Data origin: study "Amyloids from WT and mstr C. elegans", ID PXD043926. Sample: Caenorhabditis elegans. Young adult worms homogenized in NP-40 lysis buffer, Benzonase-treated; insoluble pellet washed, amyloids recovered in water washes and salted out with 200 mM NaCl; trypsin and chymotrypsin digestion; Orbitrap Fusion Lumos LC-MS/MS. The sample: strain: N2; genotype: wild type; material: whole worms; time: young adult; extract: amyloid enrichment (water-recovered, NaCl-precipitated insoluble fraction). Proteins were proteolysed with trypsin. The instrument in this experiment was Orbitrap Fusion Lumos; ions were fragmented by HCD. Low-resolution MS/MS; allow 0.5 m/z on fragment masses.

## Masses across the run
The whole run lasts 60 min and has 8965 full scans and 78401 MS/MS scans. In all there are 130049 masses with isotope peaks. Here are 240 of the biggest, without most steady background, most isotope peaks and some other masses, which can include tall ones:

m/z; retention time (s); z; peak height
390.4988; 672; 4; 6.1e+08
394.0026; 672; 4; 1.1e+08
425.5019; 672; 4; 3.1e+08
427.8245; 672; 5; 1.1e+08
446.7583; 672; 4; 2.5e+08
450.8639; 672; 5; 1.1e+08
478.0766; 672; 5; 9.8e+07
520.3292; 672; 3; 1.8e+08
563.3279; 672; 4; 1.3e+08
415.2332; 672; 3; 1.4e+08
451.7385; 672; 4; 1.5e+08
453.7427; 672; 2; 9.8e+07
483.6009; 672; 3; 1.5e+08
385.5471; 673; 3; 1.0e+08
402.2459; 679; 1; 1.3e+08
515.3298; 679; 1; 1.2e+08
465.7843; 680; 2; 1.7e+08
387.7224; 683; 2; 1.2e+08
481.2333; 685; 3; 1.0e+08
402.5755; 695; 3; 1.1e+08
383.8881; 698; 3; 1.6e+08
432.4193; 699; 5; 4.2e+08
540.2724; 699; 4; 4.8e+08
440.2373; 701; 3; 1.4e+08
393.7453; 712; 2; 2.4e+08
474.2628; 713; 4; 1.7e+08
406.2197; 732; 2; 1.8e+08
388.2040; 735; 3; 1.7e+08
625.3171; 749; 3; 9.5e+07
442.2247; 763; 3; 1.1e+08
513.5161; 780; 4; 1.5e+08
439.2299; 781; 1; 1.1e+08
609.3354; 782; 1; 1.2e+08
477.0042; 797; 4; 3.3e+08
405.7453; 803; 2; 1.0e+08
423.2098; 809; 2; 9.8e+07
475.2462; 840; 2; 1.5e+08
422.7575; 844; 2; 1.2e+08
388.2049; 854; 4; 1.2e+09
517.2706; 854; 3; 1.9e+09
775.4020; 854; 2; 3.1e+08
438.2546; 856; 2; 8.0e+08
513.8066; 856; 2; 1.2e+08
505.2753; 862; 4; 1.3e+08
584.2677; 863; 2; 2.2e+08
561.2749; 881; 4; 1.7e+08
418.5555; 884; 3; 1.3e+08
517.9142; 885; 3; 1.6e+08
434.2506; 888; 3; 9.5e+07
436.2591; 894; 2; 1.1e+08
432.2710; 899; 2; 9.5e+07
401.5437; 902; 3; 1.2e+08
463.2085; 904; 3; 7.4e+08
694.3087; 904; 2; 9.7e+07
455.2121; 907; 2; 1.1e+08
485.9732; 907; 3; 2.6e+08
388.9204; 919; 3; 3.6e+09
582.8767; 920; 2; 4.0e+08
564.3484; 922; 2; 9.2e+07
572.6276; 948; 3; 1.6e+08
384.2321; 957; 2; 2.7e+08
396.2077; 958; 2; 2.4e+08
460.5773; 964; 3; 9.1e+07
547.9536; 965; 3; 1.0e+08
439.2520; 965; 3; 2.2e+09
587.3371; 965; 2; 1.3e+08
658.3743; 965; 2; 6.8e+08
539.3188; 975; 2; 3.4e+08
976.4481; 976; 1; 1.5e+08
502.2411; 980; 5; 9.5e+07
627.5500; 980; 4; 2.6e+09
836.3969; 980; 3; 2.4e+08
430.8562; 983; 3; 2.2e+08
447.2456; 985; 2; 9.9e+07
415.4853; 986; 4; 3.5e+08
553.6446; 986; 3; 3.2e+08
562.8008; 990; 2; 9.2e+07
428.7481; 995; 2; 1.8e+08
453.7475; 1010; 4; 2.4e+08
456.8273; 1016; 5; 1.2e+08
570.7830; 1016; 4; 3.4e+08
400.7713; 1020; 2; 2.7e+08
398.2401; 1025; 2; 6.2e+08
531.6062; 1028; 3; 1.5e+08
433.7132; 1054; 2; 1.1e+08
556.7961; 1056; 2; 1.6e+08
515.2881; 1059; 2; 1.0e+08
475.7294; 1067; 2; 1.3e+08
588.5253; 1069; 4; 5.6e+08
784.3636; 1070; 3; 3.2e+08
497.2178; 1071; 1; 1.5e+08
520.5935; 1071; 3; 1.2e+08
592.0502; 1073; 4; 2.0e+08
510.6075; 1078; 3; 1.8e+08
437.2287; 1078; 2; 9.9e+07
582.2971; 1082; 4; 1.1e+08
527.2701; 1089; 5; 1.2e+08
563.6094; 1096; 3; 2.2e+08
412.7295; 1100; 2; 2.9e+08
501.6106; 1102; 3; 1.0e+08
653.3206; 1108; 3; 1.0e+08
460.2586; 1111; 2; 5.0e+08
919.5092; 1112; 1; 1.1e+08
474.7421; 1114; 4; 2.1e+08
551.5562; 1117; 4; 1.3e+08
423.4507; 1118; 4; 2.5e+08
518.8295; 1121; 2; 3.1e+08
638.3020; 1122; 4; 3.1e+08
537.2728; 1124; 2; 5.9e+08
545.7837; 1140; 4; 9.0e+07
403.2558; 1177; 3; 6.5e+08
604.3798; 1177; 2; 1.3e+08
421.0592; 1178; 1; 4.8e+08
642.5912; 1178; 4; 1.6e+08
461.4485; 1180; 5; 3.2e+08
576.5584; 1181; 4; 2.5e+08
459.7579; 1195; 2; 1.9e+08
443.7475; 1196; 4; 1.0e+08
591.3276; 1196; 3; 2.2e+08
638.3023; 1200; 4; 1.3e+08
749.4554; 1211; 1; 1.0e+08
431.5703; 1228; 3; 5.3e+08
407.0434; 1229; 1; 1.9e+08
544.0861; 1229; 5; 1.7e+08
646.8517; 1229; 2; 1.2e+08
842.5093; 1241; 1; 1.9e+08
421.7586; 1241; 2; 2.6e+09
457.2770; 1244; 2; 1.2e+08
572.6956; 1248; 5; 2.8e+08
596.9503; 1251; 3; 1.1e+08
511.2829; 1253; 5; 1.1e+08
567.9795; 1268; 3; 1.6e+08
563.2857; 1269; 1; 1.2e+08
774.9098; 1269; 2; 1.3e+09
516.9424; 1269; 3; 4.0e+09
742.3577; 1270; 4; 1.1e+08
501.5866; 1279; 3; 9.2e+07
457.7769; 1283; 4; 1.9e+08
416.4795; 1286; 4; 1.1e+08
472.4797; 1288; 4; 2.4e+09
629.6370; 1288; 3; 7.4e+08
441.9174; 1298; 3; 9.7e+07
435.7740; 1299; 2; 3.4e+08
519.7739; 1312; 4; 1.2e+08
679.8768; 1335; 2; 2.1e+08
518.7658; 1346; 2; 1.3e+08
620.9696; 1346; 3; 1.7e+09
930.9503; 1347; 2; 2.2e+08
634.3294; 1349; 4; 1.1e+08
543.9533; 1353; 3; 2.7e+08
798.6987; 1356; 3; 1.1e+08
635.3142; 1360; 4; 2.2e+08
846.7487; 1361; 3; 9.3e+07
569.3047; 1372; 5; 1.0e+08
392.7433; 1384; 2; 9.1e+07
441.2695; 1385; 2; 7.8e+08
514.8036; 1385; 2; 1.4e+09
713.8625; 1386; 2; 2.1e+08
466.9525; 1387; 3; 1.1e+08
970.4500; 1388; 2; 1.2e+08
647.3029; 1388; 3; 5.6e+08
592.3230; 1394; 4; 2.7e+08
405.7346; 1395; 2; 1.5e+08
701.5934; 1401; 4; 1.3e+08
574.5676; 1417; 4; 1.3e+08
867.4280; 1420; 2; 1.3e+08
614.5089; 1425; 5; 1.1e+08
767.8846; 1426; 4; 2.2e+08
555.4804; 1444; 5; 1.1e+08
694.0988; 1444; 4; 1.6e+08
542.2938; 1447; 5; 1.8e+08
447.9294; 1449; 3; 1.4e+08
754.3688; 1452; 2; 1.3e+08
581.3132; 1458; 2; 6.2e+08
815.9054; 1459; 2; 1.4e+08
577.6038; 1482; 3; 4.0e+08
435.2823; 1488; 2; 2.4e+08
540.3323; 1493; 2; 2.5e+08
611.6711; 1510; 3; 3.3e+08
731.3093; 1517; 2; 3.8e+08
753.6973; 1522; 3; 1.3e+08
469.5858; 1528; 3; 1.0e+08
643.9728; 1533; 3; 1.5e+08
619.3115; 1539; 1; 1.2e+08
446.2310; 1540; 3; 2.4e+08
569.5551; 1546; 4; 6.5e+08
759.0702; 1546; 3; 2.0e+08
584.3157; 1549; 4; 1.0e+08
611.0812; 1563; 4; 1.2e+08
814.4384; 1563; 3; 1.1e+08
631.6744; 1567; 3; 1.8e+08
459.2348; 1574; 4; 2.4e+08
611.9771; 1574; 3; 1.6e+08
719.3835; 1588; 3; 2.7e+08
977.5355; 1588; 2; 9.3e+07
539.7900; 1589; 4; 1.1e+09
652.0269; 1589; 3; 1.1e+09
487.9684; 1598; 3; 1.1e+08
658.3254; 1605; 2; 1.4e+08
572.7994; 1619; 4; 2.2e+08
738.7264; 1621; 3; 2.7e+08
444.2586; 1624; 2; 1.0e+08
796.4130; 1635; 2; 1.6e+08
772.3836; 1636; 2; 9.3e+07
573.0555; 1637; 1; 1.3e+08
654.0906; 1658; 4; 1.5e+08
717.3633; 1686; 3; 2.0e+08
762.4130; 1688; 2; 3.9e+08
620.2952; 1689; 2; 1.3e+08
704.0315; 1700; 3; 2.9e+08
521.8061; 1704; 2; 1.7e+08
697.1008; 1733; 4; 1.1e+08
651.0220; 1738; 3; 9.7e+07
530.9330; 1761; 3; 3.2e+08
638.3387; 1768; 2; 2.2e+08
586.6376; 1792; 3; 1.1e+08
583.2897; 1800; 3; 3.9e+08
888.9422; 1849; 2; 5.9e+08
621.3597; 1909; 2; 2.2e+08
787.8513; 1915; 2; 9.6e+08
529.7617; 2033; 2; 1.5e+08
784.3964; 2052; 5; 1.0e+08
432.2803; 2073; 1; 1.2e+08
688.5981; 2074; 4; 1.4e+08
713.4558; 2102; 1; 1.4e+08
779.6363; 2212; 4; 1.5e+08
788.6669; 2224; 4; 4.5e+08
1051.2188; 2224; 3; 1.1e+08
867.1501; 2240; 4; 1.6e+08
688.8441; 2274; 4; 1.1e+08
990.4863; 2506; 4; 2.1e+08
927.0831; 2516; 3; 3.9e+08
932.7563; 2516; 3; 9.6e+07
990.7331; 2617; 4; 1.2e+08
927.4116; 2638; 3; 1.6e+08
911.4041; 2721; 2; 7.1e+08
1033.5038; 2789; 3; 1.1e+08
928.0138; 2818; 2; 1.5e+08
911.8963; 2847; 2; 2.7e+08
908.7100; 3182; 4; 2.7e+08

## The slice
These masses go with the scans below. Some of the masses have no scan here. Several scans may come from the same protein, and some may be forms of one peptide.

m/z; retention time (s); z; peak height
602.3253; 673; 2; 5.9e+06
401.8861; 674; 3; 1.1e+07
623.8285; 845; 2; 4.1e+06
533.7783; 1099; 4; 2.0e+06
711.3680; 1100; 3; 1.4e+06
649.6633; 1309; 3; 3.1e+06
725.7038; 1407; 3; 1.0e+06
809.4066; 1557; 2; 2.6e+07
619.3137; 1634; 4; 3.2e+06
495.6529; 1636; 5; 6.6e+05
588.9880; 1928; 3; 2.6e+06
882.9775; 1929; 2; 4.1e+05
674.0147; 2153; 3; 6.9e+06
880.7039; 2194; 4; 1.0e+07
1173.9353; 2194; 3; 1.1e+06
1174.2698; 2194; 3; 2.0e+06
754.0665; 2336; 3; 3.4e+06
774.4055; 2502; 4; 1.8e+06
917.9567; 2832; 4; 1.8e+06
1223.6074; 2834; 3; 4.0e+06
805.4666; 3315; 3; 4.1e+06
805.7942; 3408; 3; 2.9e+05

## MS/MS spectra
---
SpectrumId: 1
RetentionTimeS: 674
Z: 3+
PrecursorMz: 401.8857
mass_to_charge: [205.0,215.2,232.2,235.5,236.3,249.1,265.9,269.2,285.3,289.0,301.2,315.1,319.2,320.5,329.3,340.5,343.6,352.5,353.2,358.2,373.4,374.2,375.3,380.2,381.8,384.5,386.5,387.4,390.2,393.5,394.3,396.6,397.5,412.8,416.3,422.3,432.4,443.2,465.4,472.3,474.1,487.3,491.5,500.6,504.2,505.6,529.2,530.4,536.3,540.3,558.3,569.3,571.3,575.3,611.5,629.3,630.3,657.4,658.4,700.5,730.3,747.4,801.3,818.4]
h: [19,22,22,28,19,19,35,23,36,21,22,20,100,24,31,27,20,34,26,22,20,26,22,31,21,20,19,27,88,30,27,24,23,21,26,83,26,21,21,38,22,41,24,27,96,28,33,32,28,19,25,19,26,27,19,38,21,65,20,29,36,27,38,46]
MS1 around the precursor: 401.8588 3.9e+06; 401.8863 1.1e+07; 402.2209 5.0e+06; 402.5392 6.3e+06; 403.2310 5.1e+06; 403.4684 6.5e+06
Top candidate: VSAKATAANASGR (prob. 0.98)
Protein: ATP synthase subunit beta, mitochondrial (atp-2, P46561)
Peak assignments:
| m/z | ion |
|---|---|
| 232.2 | y2 |
| 301.2 | y3-18 |
| 319.2 | y3 |
| 374.2 | y8^2 |
| 390.2 | y4 |
| 443.2 | b10^2 |
| 504.2 | y5 |
| 540.3 | b6-18 |
| 558.3 | b6 or y6-17 |
| 575.3 | y6 |
| 629.3 | b7 |
| 700.5 | b8 |
| 747.4 | y8 |
| 818.4 | y9 |

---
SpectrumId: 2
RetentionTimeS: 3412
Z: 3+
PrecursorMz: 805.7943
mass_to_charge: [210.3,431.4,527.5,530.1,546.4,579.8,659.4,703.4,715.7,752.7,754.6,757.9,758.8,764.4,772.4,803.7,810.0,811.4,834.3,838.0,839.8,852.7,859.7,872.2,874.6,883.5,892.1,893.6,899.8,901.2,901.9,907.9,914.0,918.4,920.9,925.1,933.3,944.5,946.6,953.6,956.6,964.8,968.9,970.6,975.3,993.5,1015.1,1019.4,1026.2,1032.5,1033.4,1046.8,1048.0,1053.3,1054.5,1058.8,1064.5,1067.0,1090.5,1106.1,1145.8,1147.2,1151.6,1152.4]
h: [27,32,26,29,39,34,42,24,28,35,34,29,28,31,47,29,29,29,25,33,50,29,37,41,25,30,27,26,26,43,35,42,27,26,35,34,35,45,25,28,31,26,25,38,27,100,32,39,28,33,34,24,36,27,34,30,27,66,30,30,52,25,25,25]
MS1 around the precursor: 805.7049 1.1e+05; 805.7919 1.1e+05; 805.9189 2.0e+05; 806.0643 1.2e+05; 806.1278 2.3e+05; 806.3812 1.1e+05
Top candidate: IGLFGGAGVGKTVLIMELIN[+0.9840]NVAK (prob. 0.65); or IGLFGGAGVGKTVLIMELINN[+0.9840]VAK (prob. 0.30)
The site of the modification is ambiguous.
Protein: ATP synthase subunit beta, mitochondrial (atp-2, P46561)
Peak assignments for the leading candidate:
| m/z | ion |
|---|---|
| 431.4 | y4 or b4 |
| 527.5 | b6-18 |
| 530.1 | b12^2 or y14^3 |
| 546.4 | y5 |
| 579.8 | b13^2 |
| 659.4 | y6 |
| 754.6 | y7-18 or b9-18 |
| 757.9 | b16^2 |
| 772.4 | y7 or b9 |
| 811.4 | b10-18 |
| 872.2 | y16^2 |
| 883.5 | y8-18 |
| 964.8 | y19^2 |
| 993.5 | y20^2 or b20^2 |
| 1032.5 | y9 |
| 1058.8 | b12 |
| 1067.0 | y21^2 |
| 1145.8 | y10 |
| 1151.6 | y23^2 |

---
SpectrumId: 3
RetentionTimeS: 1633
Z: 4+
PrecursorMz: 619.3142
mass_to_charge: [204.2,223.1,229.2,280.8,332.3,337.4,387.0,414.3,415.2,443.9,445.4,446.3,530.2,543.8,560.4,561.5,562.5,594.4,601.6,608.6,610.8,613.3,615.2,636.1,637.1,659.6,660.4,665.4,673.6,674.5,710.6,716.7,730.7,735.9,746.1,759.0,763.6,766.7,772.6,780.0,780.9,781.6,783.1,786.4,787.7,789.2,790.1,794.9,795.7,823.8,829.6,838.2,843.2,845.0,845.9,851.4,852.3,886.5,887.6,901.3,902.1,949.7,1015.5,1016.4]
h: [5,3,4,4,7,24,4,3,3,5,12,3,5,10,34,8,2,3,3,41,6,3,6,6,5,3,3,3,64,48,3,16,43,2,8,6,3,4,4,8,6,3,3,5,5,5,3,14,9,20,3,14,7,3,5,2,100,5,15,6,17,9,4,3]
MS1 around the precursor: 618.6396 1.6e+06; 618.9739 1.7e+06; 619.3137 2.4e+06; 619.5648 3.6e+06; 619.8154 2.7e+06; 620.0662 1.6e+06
Top candidate: TREGNDLYHEMIEGGVIDLKGK (prob. 0.99)
Protein: ATP synthase subunit beta, mitochondrial (atp-2, P46561)
Peak assignments:
| m/z | ion |
|---|---|
| 204.2 | y2 |
| 332.3 | y3 |
| 337.4 | b6^2 or y6^2 |
| 445.4 | y4 |
| 446.3 | y4 13C |
| 543.8 | b9^2 |
| 560.4 | y5 |
| 561.5 | y5 13C |
| 608.6 | b10^2 |
| 673.6 | y6 |
| 730.7 | b12^2 |
| 763.6 | y14^2 |
| 772.6 | y7 |
| 794.9 | b13^2 |
| 823.8 | b14^2 |
| 829.6 | y8 |
| 845.0 | y15^2 |
| 852.3 | b15^2 |
| 886.5 | y9 |

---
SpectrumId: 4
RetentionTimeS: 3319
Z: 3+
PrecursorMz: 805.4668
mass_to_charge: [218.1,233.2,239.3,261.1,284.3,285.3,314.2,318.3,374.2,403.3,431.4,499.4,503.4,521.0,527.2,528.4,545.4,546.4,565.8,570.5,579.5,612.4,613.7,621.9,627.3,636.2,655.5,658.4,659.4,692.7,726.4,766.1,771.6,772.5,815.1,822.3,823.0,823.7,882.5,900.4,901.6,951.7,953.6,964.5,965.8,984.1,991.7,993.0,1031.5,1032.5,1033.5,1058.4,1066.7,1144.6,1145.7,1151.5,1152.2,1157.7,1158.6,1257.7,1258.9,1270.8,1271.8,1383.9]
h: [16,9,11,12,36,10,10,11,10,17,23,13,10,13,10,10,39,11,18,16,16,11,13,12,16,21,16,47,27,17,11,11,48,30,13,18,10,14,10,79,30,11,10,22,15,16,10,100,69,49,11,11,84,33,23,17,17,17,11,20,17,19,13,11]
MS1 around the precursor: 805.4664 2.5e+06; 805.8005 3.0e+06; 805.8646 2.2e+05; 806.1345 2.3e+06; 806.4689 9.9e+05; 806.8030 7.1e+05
Top candidate: IGLFGGAGVGKTVLIMELINNVAK (prob. 0.99)
Protein: ATP synthase subunit beta, mitochondrial (atp-2, P46561)
Peak assignments:
| m/z | ion |
|---|---|
| 218.1 | y2 |
| 284.3 | b3 |
| 431.4 | y4 or b4 |
| 521.0 | b12-18^2 |
| 545.4 | y5 or b6 |
| 570.5 | b13-18^2 |
| 579.5 | b13^2 |
| 636.2 | b14^2 |
| 655.5 | b8-18 |
| 658.4 | y6 |
| 659.4 | y6 13C |
| 692.7 | b15^2 |
| 771.6 | y7 |
| 822.3 | y15^2 |
| 882.5 | y8-18 |
| 900.4 | y17^2 |
| 964.5 | y19^2 |
| 993.0 | y20^2 or b20^2 |
| 1031.5 | y9 |
| 1032.5 | y9 13C |
| 1144.6 | y10 |
| 1145.7 | y10 13C |
| 1151.5 | y23^2 |
| 1157.7 | b13 |
| 1158.6 | b13 13C |
| 1257.7 | y11 |
| 1258.9 | y11 13C |
| 1270.8 | b14 |
| 1271.8 | b14 13C |
| 1383.9 | b15 |

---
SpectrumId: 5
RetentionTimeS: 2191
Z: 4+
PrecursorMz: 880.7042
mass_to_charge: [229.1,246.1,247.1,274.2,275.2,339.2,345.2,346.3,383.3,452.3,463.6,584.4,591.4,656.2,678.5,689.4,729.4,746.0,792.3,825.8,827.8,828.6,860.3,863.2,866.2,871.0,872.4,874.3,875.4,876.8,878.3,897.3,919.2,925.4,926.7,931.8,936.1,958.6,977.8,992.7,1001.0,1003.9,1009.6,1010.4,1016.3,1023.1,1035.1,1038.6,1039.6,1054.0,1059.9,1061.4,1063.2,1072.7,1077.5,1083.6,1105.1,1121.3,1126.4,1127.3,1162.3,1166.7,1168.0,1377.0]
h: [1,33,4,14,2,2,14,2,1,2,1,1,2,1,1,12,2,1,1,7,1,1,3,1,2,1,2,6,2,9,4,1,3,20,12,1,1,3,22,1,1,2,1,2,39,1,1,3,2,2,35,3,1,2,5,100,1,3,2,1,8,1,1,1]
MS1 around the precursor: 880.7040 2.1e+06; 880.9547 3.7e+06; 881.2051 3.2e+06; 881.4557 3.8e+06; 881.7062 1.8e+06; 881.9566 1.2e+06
Top candidate: C[+57.0215]IAMDGTEGLVRGQPVADTGDPIKIPVGPETLGR (prob. 0.90)
Protein: ATP synthase subunit beta, mitochondrial (atp-2, P46561)
Peak assignments:
| m/z | ion |
|---|---|
| 246.1 | a2 |
| 274.2 | b2 |
| 345.2 | y3 |
| 591.4 | b5 |
| 689.4 | y13^2 |
| 860.3 | b8-18 |
| 878.3 | b8 |
| 925.4 | y9 |
| 1038.6 | y10 |
| 1039.6 | y10 13C |

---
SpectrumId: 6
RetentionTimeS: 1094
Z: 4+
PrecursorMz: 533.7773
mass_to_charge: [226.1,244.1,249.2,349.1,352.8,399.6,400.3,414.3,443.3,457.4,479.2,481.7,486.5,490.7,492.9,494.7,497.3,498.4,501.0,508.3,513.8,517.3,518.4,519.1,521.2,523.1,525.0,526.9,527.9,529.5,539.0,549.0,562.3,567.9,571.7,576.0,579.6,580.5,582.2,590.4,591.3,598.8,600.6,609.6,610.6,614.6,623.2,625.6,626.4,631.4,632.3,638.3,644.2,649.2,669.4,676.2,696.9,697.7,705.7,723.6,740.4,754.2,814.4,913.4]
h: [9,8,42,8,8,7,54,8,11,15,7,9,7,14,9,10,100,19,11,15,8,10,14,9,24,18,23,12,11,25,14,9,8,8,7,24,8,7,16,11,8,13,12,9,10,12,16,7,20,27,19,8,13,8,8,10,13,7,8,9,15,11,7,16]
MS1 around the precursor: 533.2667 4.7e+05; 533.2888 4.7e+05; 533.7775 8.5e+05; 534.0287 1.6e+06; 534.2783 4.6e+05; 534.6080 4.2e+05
Top candidate: GKNSKVSLVYGQMNEPPGAR (prob. 0.98)
Protein: ATP synthase subunit beta, mitochondrial (atp-2, P46561)
Peak assignments:
| m/z | ion |
|---|---|
| 249.2 | y5^2 |
| 400.3 | y4 |
| 457.4 | b9^2 |
| 479.2 | y5-18 |
| 497.3 | y5 |
| 498.4 | y5 13C |
| 539.0 | b10^2 |
| 610.6 | y11^2 |
| 626.4 | y6 |
| 631.4 | b12^2 |
| 696.9 | b13^2 |
| 740.4 | y7 |
| 754.2 | b14^2 |
| 814.4 | b8 |

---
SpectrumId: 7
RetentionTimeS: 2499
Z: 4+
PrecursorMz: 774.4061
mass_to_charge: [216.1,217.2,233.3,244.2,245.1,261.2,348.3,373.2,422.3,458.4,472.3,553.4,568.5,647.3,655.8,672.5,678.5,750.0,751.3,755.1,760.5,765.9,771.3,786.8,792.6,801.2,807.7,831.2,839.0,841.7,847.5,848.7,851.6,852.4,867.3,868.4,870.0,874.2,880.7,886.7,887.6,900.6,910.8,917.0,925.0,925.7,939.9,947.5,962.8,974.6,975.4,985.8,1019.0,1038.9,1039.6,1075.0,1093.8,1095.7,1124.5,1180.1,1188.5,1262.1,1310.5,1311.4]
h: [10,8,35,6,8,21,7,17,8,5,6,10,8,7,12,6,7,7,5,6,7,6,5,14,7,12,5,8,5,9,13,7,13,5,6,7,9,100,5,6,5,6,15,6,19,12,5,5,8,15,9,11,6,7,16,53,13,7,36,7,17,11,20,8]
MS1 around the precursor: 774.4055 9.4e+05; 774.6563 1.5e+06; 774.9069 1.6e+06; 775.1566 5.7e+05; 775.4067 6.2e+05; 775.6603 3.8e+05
Top candidate: FLSQPFQVAEVFTGHQGKFVSLEETIR (prob. 0.99)
Protein: ATP synthase subunit beta, mitochondrial (atp-2, P46561)
Peak assignments:
| m/z | ion |
|---|---|
| 233.3 | a2 |
| 261.2 | b2 |
| 348.3 | b3 |
| 458.4 | b4-18 |
| 647.3 | y5 |
| 760.5 | y6 |
| 801.2 | y14^2 |
| 841.7 | y22^3 |
| 847.5 | y7 |
| 851.6 | y15^2 |
| 874.2 | y23^3 |
| 925.0 | y16^2 |
| 947.5 | b8 |
| 974.6 | y17^2 or b26^3 |
| 1075.0 | b19^2 or y19^2 |
| 1093.8 | y9 |
| 1124.5 | b20^2 or y20^2 |
| 1188.5 | y21^2 |
| 1262.1 | y22^2 |
| 1310.5 | y23^2 |

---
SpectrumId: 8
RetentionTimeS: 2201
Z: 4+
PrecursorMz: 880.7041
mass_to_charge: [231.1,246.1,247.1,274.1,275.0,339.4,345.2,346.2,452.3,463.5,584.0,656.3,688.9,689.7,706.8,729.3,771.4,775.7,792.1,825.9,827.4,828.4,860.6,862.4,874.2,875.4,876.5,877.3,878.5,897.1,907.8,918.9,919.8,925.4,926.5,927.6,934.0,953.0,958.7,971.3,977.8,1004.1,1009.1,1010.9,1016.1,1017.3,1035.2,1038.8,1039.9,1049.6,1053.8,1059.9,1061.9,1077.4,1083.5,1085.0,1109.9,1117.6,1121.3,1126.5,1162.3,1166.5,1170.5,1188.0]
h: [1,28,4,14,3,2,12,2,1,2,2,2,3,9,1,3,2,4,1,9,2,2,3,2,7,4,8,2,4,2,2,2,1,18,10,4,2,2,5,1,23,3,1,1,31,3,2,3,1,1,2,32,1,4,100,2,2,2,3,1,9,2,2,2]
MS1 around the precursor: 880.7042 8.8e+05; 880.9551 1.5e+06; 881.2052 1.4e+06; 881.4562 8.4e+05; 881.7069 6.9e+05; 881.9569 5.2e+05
The same precursor as scan 5 and at about the same time. Shared peaks include scan 5's b2, y9, y10 and y13^2.
Top candidate: C[+57.0215]IAMDGTEGLVRGQPVADTGDPIKIPVGPETLGR (prob. 0.90)
Protein: ATP synthase subunit beta, mitochondrial (atp-2, P46561)
Peak assignments:
| m/z | ion |
|---|---|
| 246.1 | a2 |
| 274.1 | b2 |
| 345.2 | y3 or b3 |
| 584.0 | y11^2 |
| 688.9 | y13^2 |
| 729.3 | y7 |
| 825.9 | y16^2 |
| 874.2 | y17-18^2 |
| 876.5 | precursor-18^4 |
| 925.4 | y9 |
| 926.5 | y9 13C |
| 1038.8 | y10 |
| 1039.9 | y10 13C |
| 1121.3 | b22^2 |

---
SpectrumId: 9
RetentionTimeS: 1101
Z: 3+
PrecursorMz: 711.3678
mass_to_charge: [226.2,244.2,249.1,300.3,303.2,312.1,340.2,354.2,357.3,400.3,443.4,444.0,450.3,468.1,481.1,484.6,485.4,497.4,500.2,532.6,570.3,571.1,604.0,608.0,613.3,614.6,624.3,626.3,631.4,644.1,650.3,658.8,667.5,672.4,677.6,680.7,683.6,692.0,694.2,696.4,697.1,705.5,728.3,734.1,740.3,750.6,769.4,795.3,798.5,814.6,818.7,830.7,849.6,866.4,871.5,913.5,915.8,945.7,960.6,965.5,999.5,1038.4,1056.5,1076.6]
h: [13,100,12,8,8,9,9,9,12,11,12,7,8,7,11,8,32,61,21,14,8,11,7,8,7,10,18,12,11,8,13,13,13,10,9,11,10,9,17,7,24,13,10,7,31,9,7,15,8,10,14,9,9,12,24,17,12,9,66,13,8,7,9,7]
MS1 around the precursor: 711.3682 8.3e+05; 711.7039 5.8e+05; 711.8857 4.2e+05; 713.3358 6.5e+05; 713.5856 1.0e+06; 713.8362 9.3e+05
The same neutral mass as scan 6, at another charge and at about the same time. Shared peaks include scan 6's b12^2, b13^2, y4, y5, y6 and y7.
Top candidate: GKNSKVSLVYGQMNEPPGAR (prob. 0.99)
Protein: ATP synthase subunit beta, mitochondrial (atp-2, P46561)
Peak assignments:
| m/z | ion |
|---|---|
| 249.1 | y5^2 or b5-18^2 |
| 300.3 | b3 |
| 303.2 | y3 |
| 400.3 | y4 |
| 497.4 | y5 |
| 500.2 | y9^2 |
| 626.3 | y6 |
| 631.4 | b12^2 |
| 697.1 | b13^2 |
| 705.5 | precursor-18^3 |
| 740.3 | y7 |
| 818.7 | b15^2 |
| 871.5 | y8 |
| 913.5 | b9 |
| 999.5 | y9 |
| 1056.5 | y10 |
| 1076.6 | b10 |

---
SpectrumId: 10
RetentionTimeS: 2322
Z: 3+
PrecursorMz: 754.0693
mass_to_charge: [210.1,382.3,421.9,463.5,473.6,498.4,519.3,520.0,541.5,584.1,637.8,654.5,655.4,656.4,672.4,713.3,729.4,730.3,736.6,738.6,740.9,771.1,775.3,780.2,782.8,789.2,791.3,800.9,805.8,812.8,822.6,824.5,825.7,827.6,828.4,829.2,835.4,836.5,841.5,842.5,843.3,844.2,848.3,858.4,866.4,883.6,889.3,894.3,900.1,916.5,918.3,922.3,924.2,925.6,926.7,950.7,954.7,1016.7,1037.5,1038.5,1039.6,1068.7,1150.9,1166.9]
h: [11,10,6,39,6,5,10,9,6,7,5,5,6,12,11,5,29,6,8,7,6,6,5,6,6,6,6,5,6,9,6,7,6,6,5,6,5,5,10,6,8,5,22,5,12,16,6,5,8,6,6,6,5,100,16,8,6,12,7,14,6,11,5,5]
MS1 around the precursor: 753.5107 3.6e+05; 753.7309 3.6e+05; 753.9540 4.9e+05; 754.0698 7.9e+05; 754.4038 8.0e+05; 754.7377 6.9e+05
Top candidate: no reliable match

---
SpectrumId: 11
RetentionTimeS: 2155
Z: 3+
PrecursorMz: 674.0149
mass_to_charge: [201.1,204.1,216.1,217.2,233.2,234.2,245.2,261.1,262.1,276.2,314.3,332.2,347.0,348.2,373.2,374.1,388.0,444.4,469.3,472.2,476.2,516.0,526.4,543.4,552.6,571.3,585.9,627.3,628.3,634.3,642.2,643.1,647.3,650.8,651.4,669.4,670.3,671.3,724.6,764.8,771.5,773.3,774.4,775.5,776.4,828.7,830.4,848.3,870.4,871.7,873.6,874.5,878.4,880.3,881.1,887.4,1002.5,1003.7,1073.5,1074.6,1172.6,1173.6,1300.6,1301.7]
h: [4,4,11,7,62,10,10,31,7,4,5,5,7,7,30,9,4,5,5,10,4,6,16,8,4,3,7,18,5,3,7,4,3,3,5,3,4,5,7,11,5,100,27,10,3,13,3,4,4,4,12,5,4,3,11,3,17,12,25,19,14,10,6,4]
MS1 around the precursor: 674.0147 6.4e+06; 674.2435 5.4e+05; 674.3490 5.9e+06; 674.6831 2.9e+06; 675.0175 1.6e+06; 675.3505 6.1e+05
Relative to scan 7, this peptide measures about 1074.57 Da lighter. Recurring here: that scan's b2 and b3. Moved by the same mass, divided by the ion's charge: scan 7's y21^2 to 650.8 (y12^2 here), y22^2 to 724.6 (y13^2 here), y23^2 to 773.3 (y14^2 here).
Top candidate: FLSQPFQVAEVFTGHQGK (prob. 0.99)
Protein: ATP synthase subunit beta, mitochondrial (atp-2, P46561)
Peak assignments:
| m/z | ion |
|---|---|
| 204.1 | y2 |
| 233.2 | a2 |
| 261.1 | b2 |
| 332.2 | y3 |
| 348.2 | b3 |
| 469.3 | y4 |
| 476.2 | b4 |
| 526.4 | y5 |
| 627.3 | y6 |
| 628.3 | y6 13C |
| 650.8 | y12^2 |
| 724.6 | y13^2 |
| 773.3 | y14^2 |
| 774.4 | y7 |
| 775.5 | y7 13C |
| 830.4 | b7-18 |
| 848.3 | b7 |
| 873.6 | y8 |
| 874.5 | y8 13C |
| 1002.5 | y9 |
| 1003.7 | y9 13C |
| 1073.5 | y10 |
| 1074.6 | y10 13C |
| 1172.6 | y11 |
| 1173.6 | y11 13C |
| 1300.6 | y12 |
| 1301.7 | y12 13C |

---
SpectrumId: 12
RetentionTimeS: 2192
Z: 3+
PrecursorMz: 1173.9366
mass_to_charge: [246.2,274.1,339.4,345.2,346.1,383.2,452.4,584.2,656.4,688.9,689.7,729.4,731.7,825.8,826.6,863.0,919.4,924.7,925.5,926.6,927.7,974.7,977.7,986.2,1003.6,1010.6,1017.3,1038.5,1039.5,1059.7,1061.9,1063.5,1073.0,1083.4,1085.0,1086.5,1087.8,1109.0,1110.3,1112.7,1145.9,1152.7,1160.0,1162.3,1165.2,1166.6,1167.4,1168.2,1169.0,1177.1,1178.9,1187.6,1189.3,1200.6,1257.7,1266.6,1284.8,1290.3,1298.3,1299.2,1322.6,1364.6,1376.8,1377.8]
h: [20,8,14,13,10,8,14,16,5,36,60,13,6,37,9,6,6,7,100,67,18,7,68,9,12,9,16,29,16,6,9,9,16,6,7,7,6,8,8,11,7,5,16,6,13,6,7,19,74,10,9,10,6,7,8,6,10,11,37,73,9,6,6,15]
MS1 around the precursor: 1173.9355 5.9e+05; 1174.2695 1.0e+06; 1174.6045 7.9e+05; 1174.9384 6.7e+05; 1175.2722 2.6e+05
Same neutral mass as scan 5, at another charge and at about the same time. The peaks in common include that scan's b2, y3, y9, y10 and y13^2.
Top candidate: C[+57.0215]IAMDGTEGLVRGQPVADTGDPIKIPVGPETLGR (prob. 0.90)
Protein: ATP synthase subunit beta, mitochondrial (atp-2, P46561)
Peak assignments:
| m/z | ion |
|---|---|
| 246.2 | a2 |
| 274.1 | b2 |
| 345.2 | y3 |
| 688.9 | y13^2 |
| 729.4 | y7 |
| 825.8 | y16^2 |
| 924.7 | y27^3 |
| 925.5 | y9 |
| 926.6 | y9 13C |
| 1038.5 | y10 |
| 1039.5 | y10 13C |
| 1063.5 | b21-18^2 |
| 1073.0 | b21^2 |
| 1109.0 | y22^2 |
| 1166.6 | y11 |
| 1168.2 | precursor-18^3 |
| 1169.0 | b23-18^2 or b23-17^2 |
| 1187.6 | y23^2 |
| 1298.3 | b25^2 |
| 1376.8 | y13 |

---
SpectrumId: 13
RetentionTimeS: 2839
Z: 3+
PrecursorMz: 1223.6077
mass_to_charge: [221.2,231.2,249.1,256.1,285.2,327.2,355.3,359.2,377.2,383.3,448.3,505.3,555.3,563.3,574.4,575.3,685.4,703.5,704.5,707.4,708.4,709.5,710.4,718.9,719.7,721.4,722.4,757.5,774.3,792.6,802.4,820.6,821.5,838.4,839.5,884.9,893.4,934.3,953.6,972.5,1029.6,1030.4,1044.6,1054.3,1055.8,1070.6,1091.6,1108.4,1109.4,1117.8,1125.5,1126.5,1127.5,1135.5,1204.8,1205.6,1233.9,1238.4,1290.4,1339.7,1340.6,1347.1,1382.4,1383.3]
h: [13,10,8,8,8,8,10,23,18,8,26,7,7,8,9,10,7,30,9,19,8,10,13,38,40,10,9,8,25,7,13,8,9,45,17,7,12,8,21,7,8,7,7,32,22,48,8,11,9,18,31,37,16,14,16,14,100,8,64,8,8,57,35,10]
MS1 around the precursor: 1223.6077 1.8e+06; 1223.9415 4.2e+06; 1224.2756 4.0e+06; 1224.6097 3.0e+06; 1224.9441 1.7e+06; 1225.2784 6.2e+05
Top candidate: FTQAGSEVSALLGRIPSAVGYQPTLATDMGSMQER (prob. 0.99)
Protein: ATP synthase subunit beta, mitochondrial (atp-2, P46561)
Peak assignments:
| m/z | ion |
|---|---|
| 221.2 | a2 |
| 231.2 | b2-18 |
| 249.1 | b2 |
| 359.2 | b3-18 |
| 377.2 | b3 |
| 448.3 | b4 |
| 505.3 | b5 |
| 563.3 | y4 |
| 574.4 | b6-18 |
| 575.3 | b6-17 |
| 707.4 | y6 |
| 708.4 | y6 13C |
| 709.5 | b14^2 |
| 718.9 | y13^2 |
| 721.4 | b7 |
| 802.4 | b8-18 |
| 821.5 | y7-17 |
| 838.4 | y7 |
| 839.5 | y7 13C |
| 1054.3 | y9 |
| 1055.8 | y30^3 |
| 1091.6 | b11 |
| 1125.5 | y10 |
| 1126.5 | y21^2 |
| 1204.8 | y22^2 or b12 |
| 1339.7 | y12 |
| 1340.6 | y12 13C |

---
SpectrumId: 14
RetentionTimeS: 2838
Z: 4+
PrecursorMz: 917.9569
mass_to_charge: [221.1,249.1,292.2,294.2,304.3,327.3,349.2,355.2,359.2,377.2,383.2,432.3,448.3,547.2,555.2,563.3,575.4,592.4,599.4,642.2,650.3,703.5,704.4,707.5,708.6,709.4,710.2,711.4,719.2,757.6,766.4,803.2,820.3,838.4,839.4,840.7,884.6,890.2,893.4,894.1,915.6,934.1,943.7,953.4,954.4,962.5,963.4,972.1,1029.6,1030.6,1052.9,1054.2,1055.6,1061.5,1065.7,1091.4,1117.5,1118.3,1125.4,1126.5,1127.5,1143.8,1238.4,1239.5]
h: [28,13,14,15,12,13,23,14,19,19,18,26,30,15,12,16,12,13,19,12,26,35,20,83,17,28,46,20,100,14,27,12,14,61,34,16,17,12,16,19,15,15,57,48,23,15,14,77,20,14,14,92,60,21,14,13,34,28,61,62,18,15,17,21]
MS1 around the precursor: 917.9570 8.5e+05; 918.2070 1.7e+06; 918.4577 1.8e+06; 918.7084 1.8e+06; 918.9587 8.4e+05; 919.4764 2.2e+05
Same neutral mass as scan 13, at another charge and at about the same time. Recurring here: scan 13's b14^2, y4, y6, y7, y9, y10, y21^2 and y30^3.
Top candidate: FTQAGSEVSALLGRIPSAVGYQPTLATDMGSMQER (prob. 0.99)
Protein: ATP synthase subunit beta, mitochondrial (atp-2, P46561)
Peak assignments:
| m/z | ion |
|---|---|
| 221.1 | a2 |
| 249.1 | b2 |
| 304.3 | y2 |
| 349.2 | a3 |
| 359.2 | b3-18 |
| 377.2 | b3 |
| 432.3 | y3 |
| 448.3 | b4 |
| 563.3 | y4 |
| 592.4 | b6 |
| 650.3 | y5 |
| 707.5 | y6 |
| 708.6 | y6 13C |
| 709.4 | b14^2 |
| 820.3 | b8 or y7-18 |
| 838.4 | y7 |
| 839.4 | y7 13C |
| 893.4 | b18^2 or y16^2 |
| 953.4 | y8 |
| 954.4 | y8 13C |
| 1054.2 | y9 |
| 1055.6 | y30^3 |
| 1091.4 | b11 |
| 1117.5 | b22^2 |
| 1125.4 | y10 |
| 1126.5 | y21^2 |
| 1238.4 | y11 |

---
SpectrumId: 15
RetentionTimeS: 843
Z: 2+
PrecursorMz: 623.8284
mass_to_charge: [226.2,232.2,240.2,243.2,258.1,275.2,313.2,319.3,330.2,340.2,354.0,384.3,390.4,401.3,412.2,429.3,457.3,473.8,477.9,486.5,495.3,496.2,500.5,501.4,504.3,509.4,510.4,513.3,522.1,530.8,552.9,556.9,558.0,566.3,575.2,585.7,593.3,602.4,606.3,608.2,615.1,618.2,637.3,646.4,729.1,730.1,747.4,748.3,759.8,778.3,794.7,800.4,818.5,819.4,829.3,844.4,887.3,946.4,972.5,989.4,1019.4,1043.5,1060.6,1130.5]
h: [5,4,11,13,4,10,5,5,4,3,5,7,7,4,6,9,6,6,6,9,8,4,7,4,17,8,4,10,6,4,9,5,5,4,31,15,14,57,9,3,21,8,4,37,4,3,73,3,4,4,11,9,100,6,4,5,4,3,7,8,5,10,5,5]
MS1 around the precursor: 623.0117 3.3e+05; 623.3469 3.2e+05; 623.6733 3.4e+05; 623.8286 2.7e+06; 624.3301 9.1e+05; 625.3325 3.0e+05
Against scan 1, the neutral mass is about 43.01 Da heavier. Shared peaks include scan 1's y2, y3, y4, y5, y6, y8 and y9.
Top candidate: VSAK[+43.0058]ATAANASGR (prob. 0.90)
Protein: ATP synthase subunit beta, mitochondrial (atp-2, P46561)
Peak assignments:
| m/z | ion |
|---|---|
| 232.2 | y2 |
| 240.2 | b3-18 |
| 258.1 | b3 |
| 319.3 | y3 |
| 390.4 | y4 |
| 401.3 | a4 |
| 412.2 | b4-17 |
| 429.3 | b4 |
| 486.5 | y10-18^2 |
| 495.3 | y10^2 |
| 504.3 | y5 |
| 530.8 | y11^2 |
| 575.2 | y6 |
| 615.1 | precursor-18^2 |
| 646.4 | y7 |
| 747.4 | y8 |
| 748.3 | y8 13C |
| 800.4 | y9-18 |
| 818.5 | y9 |
| 819.4 | y9 13C |
| 972.5 | y10-17 |
| 989.4 | y10 |
| 1043.5 | y11-17 |
| 1060.6 | y11 |
| 1130.5 | y12-17 |

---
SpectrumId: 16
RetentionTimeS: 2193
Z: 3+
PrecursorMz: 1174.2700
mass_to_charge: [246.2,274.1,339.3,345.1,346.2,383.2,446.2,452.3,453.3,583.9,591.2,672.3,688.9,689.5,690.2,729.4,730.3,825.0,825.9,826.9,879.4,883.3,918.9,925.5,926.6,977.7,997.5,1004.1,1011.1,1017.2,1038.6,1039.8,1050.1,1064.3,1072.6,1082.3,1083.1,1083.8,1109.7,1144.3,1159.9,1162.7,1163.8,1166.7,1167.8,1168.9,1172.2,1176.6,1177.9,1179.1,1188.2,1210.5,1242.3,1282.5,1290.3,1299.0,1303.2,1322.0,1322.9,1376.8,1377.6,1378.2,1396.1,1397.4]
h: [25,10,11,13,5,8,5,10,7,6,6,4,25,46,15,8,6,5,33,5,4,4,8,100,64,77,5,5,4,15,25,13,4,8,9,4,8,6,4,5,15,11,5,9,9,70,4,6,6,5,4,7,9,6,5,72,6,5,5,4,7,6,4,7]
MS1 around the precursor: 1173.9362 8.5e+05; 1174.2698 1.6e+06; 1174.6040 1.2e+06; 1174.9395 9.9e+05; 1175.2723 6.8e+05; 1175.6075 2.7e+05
Top candidate: C[+57.0215]IAMDGTEGLVRGQPVADTGDPIKIPVGPETLGR as its M+1 isotope (prob. 0.90)
Protein: ATP synthase subunit beta, mitochondrial (atp-2, P46561)
Peak assignments:
| m/z | ion |
|---|---|
| 246.2 | a2 |
| 274.1 | b2 |
| 345.1 | b3 or y3 |
| 446.2 | y4 |
| 583.9 | y11^2 |
| 591.2 | b5 |
| 672.3 | y6 |
| 688.9 | y13^2 |
| 729.4 | y7 |
| 825.9 | y16^2 |
| 925.5 | y9 |
| 926.6 | y9 13C |
| 1038.6 | y10 |
| 1072.6 | b21^2 |
| 1083.1 | y32^3 |
| 1166.7 | y11 |
| 1167.8 | precursor-18^3 |
| 1322.0 | y26^2 |
| 1376.8 | y13 |
| 1396.1 | b27^2 |

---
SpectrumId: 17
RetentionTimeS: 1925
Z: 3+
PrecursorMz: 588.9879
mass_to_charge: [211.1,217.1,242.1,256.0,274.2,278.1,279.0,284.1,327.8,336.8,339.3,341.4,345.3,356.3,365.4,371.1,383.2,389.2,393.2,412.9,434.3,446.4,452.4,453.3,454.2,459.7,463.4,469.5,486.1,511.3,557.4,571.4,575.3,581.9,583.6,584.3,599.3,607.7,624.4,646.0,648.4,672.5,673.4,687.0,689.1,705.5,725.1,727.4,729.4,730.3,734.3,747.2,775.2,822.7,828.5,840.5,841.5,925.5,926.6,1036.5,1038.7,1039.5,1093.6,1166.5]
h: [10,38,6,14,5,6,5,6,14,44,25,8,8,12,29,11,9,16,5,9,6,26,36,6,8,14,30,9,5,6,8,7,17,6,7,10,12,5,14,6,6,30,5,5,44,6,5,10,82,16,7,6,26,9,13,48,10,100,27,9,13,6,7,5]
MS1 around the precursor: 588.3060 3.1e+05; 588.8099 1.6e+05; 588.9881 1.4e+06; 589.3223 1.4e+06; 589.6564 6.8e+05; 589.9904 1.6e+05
Relative to scan 8, the neutral mass is about 1754.85 Da lighter. Shared peaks include scan 8's y7, y9, y10, y11^2 and y13^2.
Top candidate: DTGDPIKIPVGPETLGR (prob. 0.99)
Protein: ATP synthase subunit beta, mitochondrial (atp-2, P46561)
Peak assignments:
| m/z | ion |
|---|---|
| 217.1 | b2 |
| 274.2 | b3 |
| 336.8 | y6^2 |
| 345.3 | y3 |
| 365.4 | y7^2 |
| 371.1 | b4-18 |
| 389.2 | b4 |
| 446.4 | y4 |
| 459.7 | y13^3 |
| 463.4 | y9^2 |
| 469.5 | b9^2 |
| 486.1 | b5 |
| 557.4 | y5-18 |
| 575.3 | y5 |
| 584.3 | y11^2 |
| 599.3 | b6 |
| 672.5 | y6 |
| 673.4 | y6 13C |
| 689.1 | y13^2 |
| 727.4 | b7 |
| 729.4 | y7 |
| 730.3 | y7 13C |
| 775.2 | y15^2 |
| 828.5 | y8 |
| 840.5 | b8 |
| 841.5 | b8 13C |
| 925.5 | y9 |
| 926.6 | y9 13C |
| 1036.5 | b10 |
| 1038.7 | y10 |
| 1039.5 | y10 13C |
| 1093.6 | b11 |

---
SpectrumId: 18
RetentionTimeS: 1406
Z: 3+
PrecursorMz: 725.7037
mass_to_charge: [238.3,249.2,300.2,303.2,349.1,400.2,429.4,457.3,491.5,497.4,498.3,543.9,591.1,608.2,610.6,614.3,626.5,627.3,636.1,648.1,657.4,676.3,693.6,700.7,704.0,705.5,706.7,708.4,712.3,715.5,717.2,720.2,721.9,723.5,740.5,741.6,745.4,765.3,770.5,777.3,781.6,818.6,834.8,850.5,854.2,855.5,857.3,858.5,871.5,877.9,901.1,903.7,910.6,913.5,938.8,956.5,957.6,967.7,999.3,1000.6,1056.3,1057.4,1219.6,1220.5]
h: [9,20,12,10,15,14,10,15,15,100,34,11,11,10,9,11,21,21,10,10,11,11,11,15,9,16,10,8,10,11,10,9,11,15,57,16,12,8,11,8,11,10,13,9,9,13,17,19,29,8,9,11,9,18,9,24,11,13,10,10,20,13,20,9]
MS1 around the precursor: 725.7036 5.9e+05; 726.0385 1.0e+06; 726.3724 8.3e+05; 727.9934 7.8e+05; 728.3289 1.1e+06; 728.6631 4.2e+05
Against scan 9, this peptide measures about 43.01 Da heavier. Recurring here: scan 9's y3, y4, y5, y6, y7, y8, y9 and y10.
Top candidate: GKNSK[+43.0058]VSLVYGQMNEPPGAR (prob. 0.70); or GK[+43.0058]NSKVSLVYGQMNEPPGAR (prob. 0.15)
The site of the modification is ambiguous.
Protein: ATP synthase subunit beta, mitochondrial (atp-2, P46561)
Peak assignments for the leading candidate:
| m/z | ion |
|---|---|
| 300.2 | b3 |
| 303.2 | y3 |
| 400.2 | y4 |
| 429.4 | b8^2 |
| 497.4 | y5 |
| 498.3 | y5 13C |
| 610.6 | y11^2 |
| 626.5 | y6 |
| 657.4 | b6 |
| 740.5 | y7 |
| 741.6 | y7 13C |
| 871.5 | y8 |
| 938.8 | y17^2 |
| 956.5 | b9 or b18-18^2 |
| 999.3 | y9 |
| 1056.3 | y10 |
| 1057.4 | y10 13C |
| 1219.6 | y11 |
| 1220.5 | y11 13C |

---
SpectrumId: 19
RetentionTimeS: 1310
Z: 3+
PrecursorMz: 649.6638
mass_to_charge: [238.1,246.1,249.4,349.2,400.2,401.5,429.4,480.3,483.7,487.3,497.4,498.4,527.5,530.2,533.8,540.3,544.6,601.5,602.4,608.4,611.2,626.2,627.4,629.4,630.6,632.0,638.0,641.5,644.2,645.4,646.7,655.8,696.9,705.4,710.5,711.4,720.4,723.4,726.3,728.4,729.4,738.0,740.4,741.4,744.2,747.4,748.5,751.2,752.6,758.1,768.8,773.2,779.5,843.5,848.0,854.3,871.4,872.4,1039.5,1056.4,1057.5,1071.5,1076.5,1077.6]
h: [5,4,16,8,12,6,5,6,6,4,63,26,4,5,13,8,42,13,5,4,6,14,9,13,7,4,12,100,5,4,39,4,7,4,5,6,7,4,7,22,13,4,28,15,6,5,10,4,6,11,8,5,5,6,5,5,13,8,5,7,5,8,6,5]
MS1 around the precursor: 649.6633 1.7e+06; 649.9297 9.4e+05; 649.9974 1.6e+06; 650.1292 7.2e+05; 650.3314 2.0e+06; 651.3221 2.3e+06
Against scan 6, this peptide measures about 185.11 Da lighter. Recurring here: scan 6's y4, y5, y5^2 and y7. Moved by the same mass: scan 6's b8 to 629.4 (b6 here).
Top candidate: NSKVSLVYGQMNEPPGAR (prob. 0.99)
Protein: ATP synthase subunit beta, mitochondrial (atp-2, P46561)
Peak assignments:
| m/z | ion |
|---|---|
| 246.1 | y2 |
| 249.4 | y5^2 |
| 400.2 | y4 |
| 497.4 | y5 |
| 498.4 | y5 13C |
| 601.5 | y11-18^2 or a6 |
| 608.4 | y6-18 |
| 629.4 | b6 |
| 630.6 | b6 13C |
| 710.5 | b7-18 |
| 711.4 | b7-17 |
| 723.4 | y7-17 |
| 728.4 | b7 |
| 729.4 | b7 13C |
| 740.4 | y7 |
| 741.4 | y7 13C |
| 871.4 | y8 |
| 872.4 | y8 13C |
| 1056.4 | y10 |
| 1057.5 | y10 13C |
| 1076.5 | b10 |
| 1077.6 | b10 13C |

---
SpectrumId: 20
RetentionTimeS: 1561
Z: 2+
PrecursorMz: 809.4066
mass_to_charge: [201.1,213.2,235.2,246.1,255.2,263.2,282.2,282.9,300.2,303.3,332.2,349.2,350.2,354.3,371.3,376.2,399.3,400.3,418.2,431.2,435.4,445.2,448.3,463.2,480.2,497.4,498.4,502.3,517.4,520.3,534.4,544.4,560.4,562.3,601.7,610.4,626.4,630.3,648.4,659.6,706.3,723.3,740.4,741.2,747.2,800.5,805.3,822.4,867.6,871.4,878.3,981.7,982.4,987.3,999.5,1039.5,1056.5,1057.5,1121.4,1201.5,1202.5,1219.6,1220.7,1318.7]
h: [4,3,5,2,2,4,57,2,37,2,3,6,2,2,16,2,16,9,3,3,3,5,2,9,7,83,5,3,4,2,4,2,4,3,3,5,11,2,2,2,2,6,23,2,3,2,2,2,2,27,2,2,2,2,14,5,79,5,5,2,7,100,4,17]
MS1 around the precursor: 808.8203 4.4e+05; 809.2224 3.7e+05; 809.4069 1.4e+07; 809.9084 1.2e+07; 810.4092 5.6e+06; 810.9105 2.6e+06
Relative to scan 19, this peptide measures about 329.17 Da lighter. Shared peaks include that scan's y5, y7, y8 and y10. Shifted by that mass: that scan's b6 to 300.2 (b3 here), b7 to 399.3 (b4 here).
Top candidate: VSLVYGQMNEPPGAR (prob. 0.99)
Protein: ATP synthase subunit beta, mitochondrial (atp-2, P46561)
Peak assignments:
| m/z | ion |
|---|---|
| 282.2 | b3-18 |
| 300.2 | b3 |
| 303.3 | y3 |
| 371.3 | a4 |
| 399.3 | b4 |
| 480.2 | y5-17 |
| 497.4 | y5 |
| 498.4 | y5 13C |
| 534.4 | a5 |
| 544.4 | b5-18 |
| 562.3 | b5 |
| 610.4 | y11^2 |
| 626.4 | y6 |
| 723.3 | y7-17 |
| 740.4 | y7 |
| 871.4 | y8 |
| 982.4 | y9-17 |
| 999.5 | y9 |
| 1039.5 | y10-17 |
| 1056.5 | y10 |
| 1057.5 | y10 13C |
| 1121.4 | b10 |
| 1202.5 | y11-17 |
| 1219.6 | y11 |
| 1220.7 | y11 13C |
| 1318.7 | y12 |

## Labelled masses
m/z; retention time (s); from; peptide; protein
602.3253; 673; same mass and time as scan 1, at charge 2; VSAKATAANASGR; atp-2
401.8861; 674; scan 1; VSAKATAANASGR; atp-2
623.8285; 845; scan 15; VSAK[+43.0058]ATAANASGR; atp-2
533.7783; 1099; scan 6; GKNSKVSLVYGQMNEPPGAR; atp-2
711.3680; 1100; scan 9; GKNSKVSLVYGQMNEPPGAR; atp-2
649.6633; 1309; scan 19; NSKVSLVYGQMNEPPGAR; atp-2
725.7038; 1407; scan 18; GKNSK[+43.0058]VSLVYGQMNEPPGAR (site uncertain); atp-2
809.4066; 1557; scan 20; VSLVYGQMNEPPGAR; atp-2
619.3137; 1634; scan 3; TREGNDLYHEMIEGGVIDLKGK; atp-2
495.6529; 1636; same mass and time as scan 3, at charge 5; TREGNDLYHEMIEGGVIDLKGK; atp-2
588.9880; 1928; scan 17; DTGDPIKIPVGPETLGR; atp-2
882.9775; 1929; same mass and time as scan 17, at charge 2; DTGDPIKIPVGPETLGR; atp-2
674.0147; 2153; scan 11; FLSQPFQVAEVFTGHQGK; atp-2
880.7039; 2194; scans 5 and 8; C[+57.0215]IAMDGTEGLVRGQPVADTGDPIKIPVGPETLGR; atp-2
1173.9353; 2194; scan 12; C[+57.0215]IAMDGTEGLVRGQPVADTGDPIKIPVGPETLGR; atp-2
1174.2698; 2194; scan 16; C[+57.0215]IAMDGTEGLVRGQPVADTGDPIKIPVGPETLGR as its M+1 isotope; atp-2
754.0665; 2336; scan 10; not assigned; -
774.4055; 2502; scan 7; FLSQPFQVAEVFTGHQGKFVSLEETIR; atp-2
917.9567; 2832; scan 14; FTQAGSEVSALLGRIPSAVGYQPTLATDMGSMQER; atp-2
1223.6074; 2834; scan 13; FTQAGSEVSALLGRIPSAVGYQPTLATDMGSMQER; atp-2
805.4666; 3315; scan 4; IGLFGGAGVGKTVLIMELINNVAK; atp-2
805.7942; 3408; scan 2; IGLFGGAGVGKTVLIMELIN[+0.9840]NVAK (site uncertain); atp-2

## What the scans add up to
- Scans 1, 2, 3, 4, 5, 6, 7, 8, 9, 11, 12, 13, 14, 15, 16, 17, 18, 19 and 20: 11 peptides of ATP synthase subunit beta, mitochondrial (atp-2, P46561). These scans cover residues 59-71, 119-152, 211-234, 249-288, 320-354 and 472-498 of its 538 residues.